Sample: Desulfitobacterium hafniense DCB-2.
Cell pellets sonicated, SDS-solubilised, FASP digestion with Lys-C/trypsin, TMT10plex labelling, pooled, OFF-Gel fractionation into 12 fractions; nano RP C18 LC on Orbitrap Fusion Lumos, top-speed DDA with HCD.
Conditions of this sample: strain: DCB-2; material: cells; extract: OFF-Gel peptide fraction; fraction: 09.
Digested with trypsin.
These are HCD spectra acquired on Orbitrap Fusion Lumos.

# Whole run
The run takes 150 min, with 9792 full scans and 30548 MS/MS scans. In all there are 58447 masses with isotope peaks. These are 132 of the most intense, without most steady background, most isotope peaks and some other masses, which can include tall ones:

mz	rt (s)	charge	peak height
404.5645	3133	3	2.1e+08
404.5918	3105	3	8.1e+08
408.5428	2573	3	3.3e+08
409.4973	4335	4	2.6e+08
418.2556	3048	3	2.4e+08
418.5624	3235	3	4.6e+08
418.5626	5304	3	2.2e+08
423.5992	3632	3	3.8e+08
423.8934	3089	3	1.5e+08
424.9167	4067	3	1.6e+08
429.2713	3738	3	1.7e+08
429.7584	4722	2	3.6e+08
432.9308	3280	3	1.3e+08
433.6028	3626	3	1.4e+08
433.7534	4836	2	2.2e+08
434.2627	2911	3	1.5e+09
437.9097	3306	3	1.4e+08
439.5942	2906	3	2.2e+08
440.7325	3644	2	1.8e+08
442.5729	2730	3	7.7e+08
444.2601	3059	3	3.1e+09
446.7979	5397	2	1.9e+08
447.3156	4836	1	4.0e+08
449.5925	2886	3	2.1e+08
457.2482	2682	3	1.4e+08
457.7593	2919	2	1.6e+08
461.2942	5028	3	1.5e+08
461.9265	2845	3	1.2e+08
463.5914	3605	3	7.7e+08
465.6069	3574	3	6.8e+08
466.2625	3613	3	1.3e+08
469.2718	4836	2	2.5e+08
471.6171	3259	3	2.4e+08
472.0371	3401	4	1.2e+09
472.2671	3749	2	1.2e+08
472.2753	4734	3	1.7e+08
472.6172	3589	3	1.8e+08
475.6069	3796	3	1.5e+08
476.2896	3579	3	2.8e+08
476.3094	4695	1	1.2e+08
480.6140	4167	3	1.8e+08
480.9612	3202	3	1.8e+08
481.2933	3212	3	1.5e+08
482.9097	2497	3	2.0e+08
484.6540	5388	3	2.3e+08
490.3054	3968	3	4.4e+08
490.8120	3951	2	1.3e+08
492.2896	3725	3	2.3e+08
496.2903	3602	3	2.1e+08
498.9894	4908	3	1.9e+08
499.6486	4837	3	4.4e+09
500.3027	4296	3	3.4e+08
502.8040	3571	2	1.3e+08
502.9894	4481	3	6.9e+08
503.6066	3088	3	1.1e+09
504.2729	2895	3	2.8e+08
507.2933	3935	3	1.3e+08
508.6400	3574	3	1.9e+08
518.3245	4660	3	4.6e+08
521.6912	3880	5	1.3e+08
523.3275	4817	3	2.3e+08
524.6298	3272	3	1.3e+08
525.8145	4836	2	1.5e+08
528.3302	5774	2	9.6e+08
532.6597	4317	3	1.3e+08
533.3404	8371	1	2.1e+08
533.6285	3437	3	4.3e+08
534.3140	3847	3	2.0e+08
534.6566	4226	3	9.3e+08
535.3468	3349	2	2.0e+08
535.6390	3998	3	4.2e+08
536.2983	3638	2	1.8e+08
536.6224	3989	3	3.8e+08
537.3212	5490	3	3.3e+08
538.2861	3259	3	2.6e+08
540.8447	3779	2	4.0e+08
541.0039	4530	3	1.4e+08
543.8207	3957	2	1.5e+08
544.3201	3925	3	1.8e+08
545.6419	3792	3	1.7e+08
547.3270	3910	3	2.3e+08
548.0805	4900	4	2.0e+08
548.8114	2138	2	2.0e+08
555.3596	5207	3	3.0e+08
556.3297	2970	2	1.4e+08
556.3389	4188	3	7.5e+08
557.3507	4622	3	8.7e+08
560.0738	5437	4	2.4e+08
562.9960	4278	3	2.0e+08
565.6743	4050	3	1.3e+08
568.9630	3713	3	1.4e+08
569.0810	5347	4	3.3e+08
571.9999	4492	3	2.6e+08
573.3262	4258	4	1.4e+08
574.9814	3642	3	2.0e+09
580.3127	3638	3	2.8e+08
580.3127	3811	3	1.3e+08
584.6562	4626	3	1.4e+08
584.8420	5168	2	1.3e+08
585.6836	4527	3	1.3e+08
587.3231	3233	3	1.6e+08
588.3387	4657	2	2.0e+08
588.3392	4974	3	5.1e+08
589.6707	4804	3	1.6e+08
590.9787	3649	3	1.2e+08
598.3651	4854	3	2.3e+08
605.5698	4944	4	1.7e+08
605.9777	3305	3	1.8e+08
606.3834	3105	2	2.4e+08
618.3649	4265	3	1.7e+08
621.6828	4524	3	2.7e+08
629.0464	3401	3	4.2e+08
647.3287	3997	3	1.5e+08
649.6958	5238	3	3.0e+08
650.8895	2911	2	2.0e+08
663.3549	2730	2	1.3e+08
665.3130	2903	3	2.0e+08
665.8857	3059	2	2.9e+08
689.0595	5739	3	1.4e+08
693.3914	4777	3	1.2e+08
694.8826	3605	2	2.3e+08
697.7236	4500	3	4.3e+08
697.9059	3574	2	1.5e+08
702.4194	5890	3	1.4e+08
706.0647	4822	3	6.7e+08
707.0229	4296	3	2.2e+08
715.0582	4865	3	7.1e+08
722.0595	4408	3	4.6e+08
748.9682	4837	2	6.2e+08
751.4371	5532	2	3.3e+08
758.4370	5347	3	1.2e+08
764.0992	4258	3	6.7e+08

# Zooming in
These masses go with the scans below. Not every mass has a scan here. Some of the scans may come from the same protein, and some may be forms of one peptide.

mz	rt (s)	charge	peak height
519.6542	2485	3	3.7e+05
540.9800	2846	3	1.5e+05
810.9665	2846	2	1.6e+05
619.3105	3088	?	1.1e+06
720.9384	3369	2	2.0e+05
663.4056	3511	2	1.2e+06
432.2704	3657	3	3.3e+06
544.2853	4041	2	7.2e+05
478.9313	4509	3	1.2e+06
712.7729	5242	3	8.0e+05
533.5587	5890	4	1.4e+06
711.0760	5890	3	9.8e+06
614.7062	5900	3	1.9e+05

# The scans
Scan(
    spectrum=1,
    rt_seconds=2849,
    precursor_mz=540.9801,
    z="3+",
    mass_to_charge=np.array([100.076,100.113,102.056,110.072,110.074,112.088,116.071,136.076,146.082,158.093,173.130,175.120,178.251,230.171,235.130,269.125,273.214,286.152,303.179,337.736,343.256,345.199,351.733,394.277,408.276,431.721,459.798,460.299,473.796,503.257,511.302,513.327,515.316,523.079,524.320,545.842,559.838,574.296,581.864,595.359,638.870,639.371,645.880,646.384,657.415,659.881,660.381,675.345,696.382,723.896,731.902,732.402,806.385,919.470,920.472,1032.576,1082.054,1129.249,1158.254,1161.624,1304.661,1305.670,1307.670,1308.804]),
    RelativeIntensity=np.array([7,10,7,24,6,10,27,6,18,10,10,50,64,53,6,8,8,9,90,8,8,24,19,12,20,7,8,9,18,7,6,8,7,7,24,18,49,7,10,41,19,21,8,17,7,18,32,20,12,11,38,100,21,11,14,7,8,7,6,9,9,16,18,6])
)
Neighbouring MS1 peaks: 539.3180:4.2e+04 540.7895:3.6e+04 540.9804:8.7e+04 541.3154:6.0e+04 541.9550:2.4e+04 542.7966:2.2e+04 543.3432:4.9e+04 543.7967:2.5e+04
What each peak is:
- y1, 175.12
- y2, 303.18
- y4, 503.26
- y5, 574.30
- y6, 675.35
- y7, 806.39
- y8, 919.47
- y9^2+, 638.87
- b1, 345.20
- b2^2+, 351.73
- b3^2+, 408.28
- b4^2+, 473.80
- b5^2+, 524.32
- b6^2+, 559.84
- b7^2+, 595.36
- b8^2+, 659.88
- y1-17, 158.09
- y2-17, 286.15
- b5-18^2+, 515.32
- imm(E), 102.06
- imm(R-17), 112.09
- tag ion, 230.17
- y9^2+ M+1, 639.37
Shortlist: {"[TMT6plex]-DK[TMT6plex]LMTAAEQR": 0.99}

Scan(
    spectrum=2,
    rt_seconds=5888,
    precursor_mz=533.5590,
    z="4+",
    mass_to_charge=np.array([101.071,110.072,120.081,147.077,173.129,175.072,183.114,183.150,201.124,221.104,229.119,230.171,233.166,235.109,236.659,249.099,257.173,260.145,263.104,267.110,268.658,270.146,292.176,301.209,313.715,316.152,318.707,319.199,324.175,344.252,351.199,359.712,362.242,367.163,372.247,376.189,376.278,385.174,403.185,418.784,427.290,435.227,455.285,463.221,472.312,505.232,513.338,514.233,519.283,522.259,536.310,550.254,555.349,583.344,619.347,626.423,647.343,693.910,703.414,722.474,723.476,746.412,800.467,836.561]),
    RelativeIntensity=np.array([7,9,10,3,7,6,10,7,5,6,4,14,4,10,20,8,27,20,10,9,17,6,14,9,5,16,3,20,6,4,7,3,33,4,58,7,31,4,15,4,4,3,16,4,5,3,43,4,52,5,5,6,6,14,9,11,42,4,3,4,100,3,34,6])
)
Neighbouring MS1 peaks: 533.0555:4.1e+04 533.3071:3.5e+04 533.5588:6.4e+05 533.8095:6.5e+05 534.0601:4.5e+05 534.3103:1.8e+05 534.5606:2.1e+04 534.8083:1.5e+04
What each peak is:
- y1, 376.28
- y2, 513.34
- y2^2+, 257.17
- y3, 626.42
- y3^2+, 313.72
- y4, 723.48
- y4^2+, 362.24
- y5, 836.56
- y5^2+, 418.78
- b1, 301.21
- b2, 372.25
- b3, 519.28
- b4, 647.34
- b5, 746.41
- b3-64, 455.29
- b4-64, 583.34
- a2, 344.25
- a4, 619.35
- int SS-28, 147.08
- int SL-28, 173.13
- int SS, 175.07
- int SL-18, 183.11
- int SL, 201.12
- int LD, 229.12
- int DF-28, 235.11
- int DF, 263.10
- int SLD, 316.15
- int LDF, 376.19
- int SSLD, 403.19
- int SLDF, 463.22
- imm(Q), 101.07
- imm(H), 110.07
- imm(F), 120.08
- tag ion, 230.17
Shortlist: {"[TMT6plex]-AAM[Oxidation]QVSSLDFIPLHK[TMT6plex]": 0.99}

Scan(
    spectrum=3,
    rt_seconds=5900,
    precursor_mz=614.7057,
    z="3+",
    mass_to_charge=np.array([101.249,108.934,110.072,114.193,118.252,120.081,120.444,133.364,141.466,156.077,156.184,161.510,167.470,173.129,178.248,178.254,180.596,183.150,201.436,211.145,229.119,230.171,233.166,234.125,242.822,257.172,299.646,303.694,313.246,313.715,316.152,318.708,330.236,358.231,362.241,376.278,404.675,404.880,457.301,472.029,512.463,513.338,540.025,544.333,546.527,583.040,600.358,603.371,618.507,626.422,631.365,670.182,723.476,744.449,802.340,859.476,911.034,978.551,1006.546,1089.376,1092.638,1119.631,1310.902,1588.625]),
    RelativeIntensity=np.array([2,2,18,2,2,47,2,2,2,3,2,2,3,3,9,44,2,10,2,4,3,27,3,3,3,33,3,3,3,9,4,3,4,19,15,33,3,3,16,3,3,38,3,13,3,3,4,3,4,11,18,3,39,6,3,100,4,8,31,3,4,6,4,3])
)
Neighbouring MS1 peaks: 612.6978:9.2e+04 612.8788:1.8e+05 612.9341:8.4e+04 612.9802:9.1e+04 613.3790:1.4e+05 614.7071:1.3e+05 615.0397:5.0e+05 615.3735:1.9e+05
Compared with scan 2, this peptide measures about 289.11 Da lighter. Shared peaks include that scan's y1, y2, y2^2+, y3, y3^2+, y4 and y4^2+. Shifted by that mass: scan 2's b4 to 358.23 (b1 here), b5 to 457.30 (b2 here).
What each peak is:
- y1, 376.28
- y2, 513.34
- y2^2+, 257.17
- y3, 626.42
- y3^2+, 313.72
- y4, 723.48
- y4^2+, 362.24
- b1, 358.23
- b2, 457.30
- b3, 544.33
- b4, 631.37
- b5, 744.45
- b6, 859.48
- b7, 1006.55
- b8, 1119.63
- a1, 330.24
- a4, 603.37
- a7, 978.55
- int IP-28, 183.15
- int IP, 211.15
- int LD, 229.12
- int SLD, 316.15
- imm(H), 110.07
- imm(F), 120.08
- tag ion, 230.17
Shortlist: {"[TMT6plex]-QVSSLDFIPLHK[TMT6plex]": 0.99}

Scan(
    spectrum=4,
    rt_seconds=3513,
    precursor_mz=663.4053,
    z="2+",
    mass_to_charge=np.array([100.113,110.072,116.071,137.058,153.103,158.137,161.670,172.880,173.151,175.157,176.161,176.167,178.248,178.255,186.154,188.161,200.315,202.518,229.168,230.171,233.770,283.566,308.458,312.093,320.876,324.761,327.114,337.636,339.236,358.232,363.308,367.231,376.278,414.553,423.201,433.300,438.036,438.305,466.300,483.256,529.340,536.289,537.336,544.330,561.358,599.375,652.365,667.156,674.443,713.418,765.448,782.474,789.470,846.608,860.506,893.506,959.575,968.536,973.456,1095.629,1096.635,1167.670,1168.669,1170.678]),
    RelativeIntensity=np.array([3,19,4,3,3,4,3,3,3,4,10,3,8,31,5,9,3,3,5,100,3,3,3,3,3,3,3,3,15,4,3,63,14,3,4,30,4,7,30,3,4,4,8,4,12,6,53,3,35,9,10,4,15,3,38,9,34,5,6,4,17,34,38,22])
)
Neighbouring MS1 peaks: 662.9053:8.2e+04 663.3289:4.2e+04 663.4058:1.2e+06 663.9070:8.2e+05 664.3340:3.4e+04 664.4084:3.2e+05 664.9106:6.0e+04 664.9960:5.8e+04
What each peak is:
- y1, 376.28
- y2, 433.30
- y3, 561.36
- y4, 674.44
- y5, 789.47
- y6, 860.51
- y7, 959.58
- b1, 367.23
- b2, 466.30
- b3, 537.34
- b4, 652.37
- b5, 765.45
- b6, 893.51
- y3-17, 544.33
- a1, 339.24
- a2, 438.31
- imm(H), 110.07
- tag ion, 230.17
Shortlist: {"[TMT6plex]-HVADLQGK[TMT6plex]": 0.99}

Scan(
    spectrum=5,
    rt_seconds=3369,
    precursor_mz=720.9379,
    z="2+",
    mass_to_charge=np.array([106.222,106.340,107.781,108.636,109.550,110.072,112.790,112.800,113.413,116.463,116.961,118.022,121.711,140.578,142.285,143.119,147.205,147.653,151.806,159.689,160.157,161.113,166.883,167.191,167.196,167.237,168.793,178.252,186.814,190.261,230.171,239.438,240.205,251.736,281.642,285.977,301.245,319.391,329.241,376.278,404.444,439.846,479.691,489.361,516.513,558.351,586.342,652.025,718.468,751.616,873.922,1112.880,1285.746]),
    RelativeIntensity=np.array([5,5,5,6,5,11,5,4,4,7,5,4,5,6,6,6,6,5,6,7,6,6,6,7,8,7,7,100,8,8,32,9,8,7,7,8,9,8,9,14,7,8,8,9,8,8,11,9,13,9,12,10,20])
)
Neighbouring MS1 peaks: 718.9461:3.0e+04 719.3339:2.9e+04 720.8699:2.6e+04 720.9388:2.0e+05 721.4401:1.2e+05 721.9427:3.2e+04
What each peak is:
- y1, 376.28
- y2, 489.36
- y4, 718.47
- b1, 329.24
- b3, 586.34
- a1, 301.25
- a3, 558.35
- imm(H), 110.07
- tag ion, 230.17
Shortlist: {"[TMT6plex]-VQEHTQLK[TMT6plex]": 0.95}

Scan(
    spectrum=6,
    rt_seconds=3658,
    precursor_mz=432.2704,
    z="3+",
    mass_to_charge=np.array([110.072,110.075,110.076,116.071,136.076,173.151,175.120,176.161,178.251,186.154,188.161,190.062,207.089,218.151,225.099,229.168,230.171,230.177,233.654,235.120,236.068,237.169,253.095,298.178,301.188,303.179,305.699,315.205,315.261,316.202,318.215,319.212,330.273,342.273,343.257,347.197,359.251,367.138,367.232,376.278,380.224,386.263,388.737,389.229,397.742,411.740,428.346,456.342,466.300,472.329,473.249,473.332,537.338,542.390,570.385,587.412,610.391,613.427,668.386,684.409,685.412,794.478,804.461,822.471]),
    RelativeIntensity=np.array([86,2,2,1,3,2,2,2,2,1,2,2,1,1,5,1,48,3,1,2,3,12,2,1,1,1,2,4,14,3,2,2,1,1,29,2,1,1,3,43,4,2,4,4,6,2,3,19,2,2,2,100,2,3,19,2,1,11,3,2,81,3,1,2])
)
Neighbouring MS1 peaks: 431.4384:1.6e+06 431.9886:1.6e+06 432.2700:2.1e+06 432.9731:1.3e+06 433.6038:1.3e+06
What each peak is:
- y1, 376.28
- y2, 473.33
- y2^2+, 237.17
- y3, 610.39
- y3^2+, 305.70
- b1, 343.26
- b2, 456.34
- b3, 570.39
- b4, 685.41
- b5, 822.47
- b5^2+, 411.74
- y1-17, 359.25
- b4-17, 668.39
- b5-18, 804.46
- a1, 315.26
- a2, 428.35
- a3, 542.39
- a5, 794.48
- int DH-28, 225.10
- int HP, 235.12
- int DH, 253.10
- int NDH, 367.14
- imm(H), 110.07
- tag ion, 230.17
Shortlist: {"[TMT6plex]-IINDHPK[TMT6plex]": 0.98}

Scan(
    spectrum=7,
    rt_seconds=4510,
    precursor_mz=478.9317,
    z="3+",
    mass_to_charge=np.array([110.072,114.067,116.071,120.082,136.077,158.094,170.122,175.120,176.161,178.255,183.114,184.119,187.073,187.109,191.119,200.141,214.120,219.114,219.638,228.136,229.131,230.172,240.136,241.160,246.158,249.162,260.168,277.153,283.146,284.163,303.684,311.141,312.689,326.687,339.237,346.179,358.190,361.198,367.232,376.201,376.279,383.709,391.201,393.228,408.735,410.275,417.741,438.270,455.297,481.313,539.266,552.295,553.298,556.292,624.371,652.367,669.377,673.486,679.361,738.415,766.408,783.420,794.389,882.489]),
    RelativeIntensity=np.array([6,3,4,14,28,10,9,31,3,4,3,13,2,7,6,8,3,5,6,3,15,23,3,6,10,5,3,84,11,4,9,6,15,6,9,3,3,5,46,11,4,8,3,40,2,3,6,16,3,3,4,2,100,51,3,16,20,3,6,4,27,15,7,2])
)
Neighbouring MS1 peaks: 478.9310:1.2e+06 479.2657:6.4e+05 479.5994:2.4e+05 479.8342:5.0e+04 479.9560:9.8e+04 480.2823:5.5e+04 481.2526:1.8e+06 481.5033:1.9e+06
What each peak is:
- y1, 175.12
- y2, 246.16
- y3, 393.23
- y4, 556.29
- y5, 669.38
- y6, 783.42
- y7, 882.49
- b1, 367.23
- b1^2+, 184.12
- b2, 438.27
- b2^2+, 219.64
- b3, 553.30
- b3^2+, 277.15
- b4, 652.37
- b4^2+, 326.69
- b5, 766.41
- b5^2+, 383.71
- y1-17, 158.09
- y2-17, 229.13
- y3-17, 376.20
- y4-17, 539.27
- a1, 339.24
- a2, 410.28
- a4, 624.37
- a5, 738.42
- int AD, 187.07
- int FA-28, 191.12
- int NL-28, 200.14
- int VN, 214.12
- int FA, 219.11
- int NL, 228.14
- int YF-28, 283.15
- int YF, 311.14
- int NLY, 391.20
- imm(H), 110.07
- imm(F), 120.08
- imm(Y), 136.08
- tag ion, 230.17
Shortlist: {"[TMT6plex]-HADVNLYFAR": 0.99}

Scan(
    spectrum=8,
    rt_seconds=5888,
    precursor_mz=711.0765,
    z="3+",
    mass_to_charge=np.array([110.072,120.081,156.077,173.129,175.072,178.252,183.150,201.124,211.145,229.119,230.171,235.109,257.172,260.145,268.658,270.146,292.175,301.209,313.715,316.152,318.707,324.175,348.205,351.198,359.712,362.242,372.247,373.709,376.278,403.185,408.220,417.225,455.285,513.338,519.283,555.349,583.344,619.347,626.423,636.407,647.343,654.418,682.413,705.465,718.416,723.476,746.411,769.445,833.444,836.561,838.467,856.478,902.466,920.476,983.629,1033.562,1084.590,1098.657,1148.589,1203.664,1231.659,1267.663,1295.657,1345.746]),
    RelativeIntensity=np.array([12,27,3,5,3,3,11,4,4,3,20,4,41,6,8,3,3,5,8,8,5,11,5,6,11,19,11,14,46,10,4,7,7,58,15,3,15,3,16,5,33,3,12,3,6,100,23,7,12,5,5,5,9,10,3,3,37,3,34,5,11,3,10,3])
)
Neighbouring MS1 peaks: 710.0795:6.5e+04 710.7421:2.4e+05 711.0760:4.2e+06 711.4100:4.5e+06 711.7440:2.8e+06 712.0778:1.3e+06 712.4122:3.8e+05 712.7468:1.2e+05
The same neutral mass as scan 2, in a different charge state and at about the same time. The peaks in common include scan 2's y1, y2, y2^2+, y3, y3^2+, y4, y4^2+ and y5.
What each peak is:
- y1, 376.28
- y2, 513.34
- y2^2+, 257.17
- y3, 626.42
- y3^2+, 313.72
- y4, 723.48
- y4^2+, 362.24
- y5, 836.56
- y6, 983.63
- y7, 1098.66
- b1, 301.21
- b2, 372.25
- b3, 519.28
- b4, 647.34
- b5, 746.41
- b6, 833.44
- b7, 920.48
- b8, 1033.56
- b9, 1148.59
- b10, 1295.66
- y4-18, 705.47
- b3-64, 455.29
- b4-64, 583.34
- b5-64, 682.41
- b6-64, 769.45
- b7-64, 856.48
- b7-18, 902.47
- b9-64, 1084.59
- b10-64, 1231.66
- a4, 619.35
- a5, 718.42
- a10, 1267.66
- int SL-28, 173.13
- int SS, 175.07
- int IP-28, 183.15
- int SL, 201.12
- int IP, 211.15
- int LD, 229.12
- int SLD, 316.15
- int PLH, 348.21
- int SSLD, 403.19
- imm(H), 110.07
- imm(F), 120.08
- tag ion, 230.17
Shortlist: {"[TMT6plex]-AAM[Oxidation]QVSSLDFIPLHK[TMT6plex]": 0.99}

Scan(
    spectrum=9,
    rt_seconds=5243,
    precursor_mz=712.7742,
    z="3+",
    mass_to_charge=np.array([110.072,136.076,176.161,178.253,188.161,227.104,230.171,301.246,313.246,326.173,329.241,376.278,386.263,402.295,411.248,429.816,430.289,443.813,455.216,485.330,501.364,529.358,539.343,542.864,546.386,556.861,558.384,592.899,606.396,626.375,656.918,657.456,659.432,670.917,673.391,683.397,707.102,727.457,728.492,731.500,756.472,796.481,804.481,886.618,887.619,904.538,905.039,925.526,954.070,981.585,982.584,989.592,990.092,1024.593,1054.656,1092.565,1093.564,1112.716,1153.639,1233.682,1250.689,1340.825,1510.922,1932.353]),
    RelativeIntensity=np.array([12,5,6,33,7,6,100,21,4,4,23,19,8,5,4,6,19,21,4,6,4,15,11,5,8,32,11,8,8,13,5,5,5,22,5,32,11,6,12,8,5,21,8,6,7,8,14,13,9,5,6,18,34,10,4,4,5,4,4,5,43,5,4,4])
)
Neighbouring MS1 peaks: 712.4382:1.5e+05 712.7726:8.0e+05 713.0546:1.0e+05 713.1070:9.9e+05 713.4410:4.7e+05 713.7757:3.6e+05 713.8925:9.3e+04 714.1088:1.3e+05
What each peak is:
- y1, 376.28
- y2, 539.34
- y3, 626.38
- y4, 683.40
- y5, 796.48
- y6, 925.53
- y7, 1024.59
- y8, 1153.64
- y9, 1250.69
- y10^2+, 804.48
- y12^2+, 904.54
- b1, 329.24
- b2, 430.29
- b3, 529.36
- b4, 886.62
- b4^2+, 443.81
- b6, 1112.72
- b6^2+, 556.86
- b7^2+, 606.40
- b8, 1340.83
- b8^2+, 670.92
- b9^2+, 727.46
- b10, 1510.92
- a1, 301.25
- a2, 402.30
- a3, 501.36
- precursor-17^3+, 707.10
- int PE, 227.10
- int PEV, 326.17
- int PEVE, 455.22
- int TVK[TMT6plex], 558.38
- imm(Y), 136.08
- tag ion, 230.17
- b4 M+1, 887.62
- y12^2+ M+1, 905.04
Shortlist: {"[TMT6plex]-VTVK[TMT6plex]PEVELGSYK[TMT6plex]": 0.99}

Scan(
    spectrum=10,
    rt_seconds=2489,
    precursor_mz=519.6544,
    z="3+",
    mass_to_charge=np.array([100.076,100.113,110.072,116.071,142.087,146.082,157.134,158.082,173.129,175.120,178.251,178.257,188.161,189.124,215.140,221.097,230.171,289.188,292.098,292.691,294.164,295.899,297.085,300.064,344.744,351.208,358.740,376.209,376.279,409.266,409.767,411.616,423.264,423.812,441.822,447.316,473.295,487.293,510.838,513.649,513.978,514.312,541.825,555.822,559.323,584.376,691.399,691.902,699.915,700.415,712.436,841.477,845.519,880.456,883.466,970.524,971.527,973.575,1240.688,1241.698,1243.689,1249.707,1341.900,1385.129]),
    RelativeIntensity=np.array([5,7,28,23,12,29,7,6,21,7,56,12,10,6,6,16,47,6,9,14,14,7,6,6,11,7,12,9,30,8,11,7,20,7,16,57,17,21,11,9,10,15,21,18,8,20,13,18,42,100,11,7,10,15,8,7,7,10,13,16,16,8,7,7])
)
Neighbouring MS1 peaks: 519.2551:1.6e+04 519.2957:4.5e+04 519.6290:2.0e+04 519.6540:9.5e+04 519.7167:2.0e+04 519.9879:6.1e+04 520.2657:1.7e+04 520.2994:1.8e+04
What each peak is:
- y1, 376.28
- y2, 447.32
- y3, 584.38
- y3^2+, 292.69
- y4, 712.44
- y5, 841.48
- y6, 970.52
- b2^2+, 358.74
- b3, 845.52
- b3^2+, 423.26
- b4, 973.58
- b4^2+, 487.29
- b5^2+, 555.82
- precursor-18^3+, 513.65
- precursor-17^3+, 513.98
- imm(H), 110.07
- tag ion, 230.17
- precursor-17^3+ M+1, 514.31
- y6 M+1, 971.53
Shortlist: {"[TMT6plex]-K[TMT6plex]Q[Deamidated]EQHAK[TMT6plex]": 0.99}

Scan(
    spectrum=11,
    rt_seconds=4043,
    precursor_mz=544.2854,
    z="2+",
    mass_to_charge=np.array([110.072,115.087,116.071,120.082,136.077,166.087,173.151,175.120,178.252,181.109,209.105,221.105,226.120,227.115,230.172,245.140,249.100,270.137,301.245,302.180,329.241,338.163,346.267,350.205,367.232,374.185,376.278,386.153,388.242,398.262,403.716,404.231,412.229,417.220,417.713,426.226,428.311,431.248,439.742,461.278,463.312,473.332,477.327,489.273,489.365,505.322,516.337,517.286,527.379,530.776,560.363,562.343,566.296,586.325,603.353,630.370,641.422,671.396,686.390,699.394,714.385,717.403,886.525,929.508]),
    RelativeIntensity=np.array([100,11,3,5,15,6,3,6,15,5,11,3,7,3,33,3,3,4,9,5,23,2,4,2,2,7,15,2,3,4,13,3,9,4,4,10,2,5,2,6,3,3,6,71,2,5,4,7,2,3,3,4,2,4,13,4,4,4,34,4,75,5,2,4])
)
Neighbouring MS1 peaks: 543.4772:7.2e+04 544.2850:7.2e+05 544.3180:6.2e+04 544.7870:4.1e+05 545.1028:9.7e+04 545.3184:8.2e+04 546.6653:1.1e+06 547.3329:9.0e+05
What each peak is:
- y1, 166.09
- y3, 374.19
- b1, 329.24
- b2, 489.27
- b3, 586.33
- b4, 714.39
- b5^2+, 426.23
- b5-18^2+, 417.22
- b5-17^2+, 417.71
- a1, 301.25
- a2, 461.28
- a4, 686.39
- int HA-28, 181.11
- int HA, 209.11
- int PQ, 226.12
- int C[Carbamidomethyl]PQ, 386.15
- imm(H), 110.07
- imm(F), 120.08
- tag ion, 230.17
Shortlist: {"[TMT6plex]-VC[Carbamidomethyl]PQHAF": 0.90}

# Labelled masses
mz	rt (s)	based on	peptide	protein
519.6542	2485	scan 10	[TMT6plex]-K[TMT6plex]Q[Deamidated]EQHAK[TMT6plex]	tig1
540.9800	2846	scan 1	[TMT6plex]-DK[TMT6plex]LMTAAEQR	tig1
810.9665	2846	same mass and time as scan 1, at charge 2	[TMT6plex]-DK[TMT6plex]LMTAAEQR	tig1
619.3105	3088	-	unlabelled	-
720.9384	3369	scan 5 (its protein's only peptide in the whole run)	[TMT6plex]-VQEHTQLK[TMT6plex]	Transcriptional regulator, LysR family (B8FWY7) (rests on one peptide)
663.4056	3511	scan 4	[TMT6plex]-HVADLQGK[TMT6plex]	tig1
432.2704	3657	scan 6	[TMT6plex]-IINDHPK[TMT6plex]	Uncharacterized protein (B8FTU7)
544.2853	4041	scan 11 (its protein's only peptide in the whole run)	[TMT6plex]-VC[Carbamidomethyl]PQHAF	4Fe-4S ferredoxin iron-sulfur binding domain protein (B8FTE6) (rests on one peptide)
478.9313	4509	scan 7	[TMT6plex]-HADVNLYFAR	Uncharacterized protein (B8FTU7)
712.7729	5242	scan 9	[TMT6plex]-VTVK[TMT6plex]PEVELGSYK[TMT6plex]	tig1
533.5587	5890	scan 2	[TMT6plex]-AAM[Oxidation]QVSSLDFIPLHK[TMT6plex]	DNA binding domain protein, excisionase family (B8FWR4)
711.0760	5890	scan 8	[TMT6plex]-AAM[Oxidation]QVSSLDFIPLHK[TMT6plex]	DNA binding domain protein, excisionase family (B8FWR4)
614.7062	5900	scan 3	[TMT6plex]-QVSSLDFIPLHK[TMT6plex]	DNA binding domain protein, excisionase family (B8FWR4)

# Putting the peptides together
- Scans 1, 4, 9 and 10: 4 peptides of Trigger factor 1 (tig1, Q24SJ8). These scans cover residues 110-122, 145-151, 224-231 and 273-282 of its 426 residues.
- Scans 2, 3 and 8: 2 peptides of DNA binding domain protein, excisionase family (Dhaf_4561, B8FWR4). These scans cover residues 270-284 of its 335 residues.
- Scans 6 and 7: 2 peptides of Uncharacterized protein (Dhaf_4181, B8FTU7). These scans cover residues 25-34 and 247-253 of its 440 residues.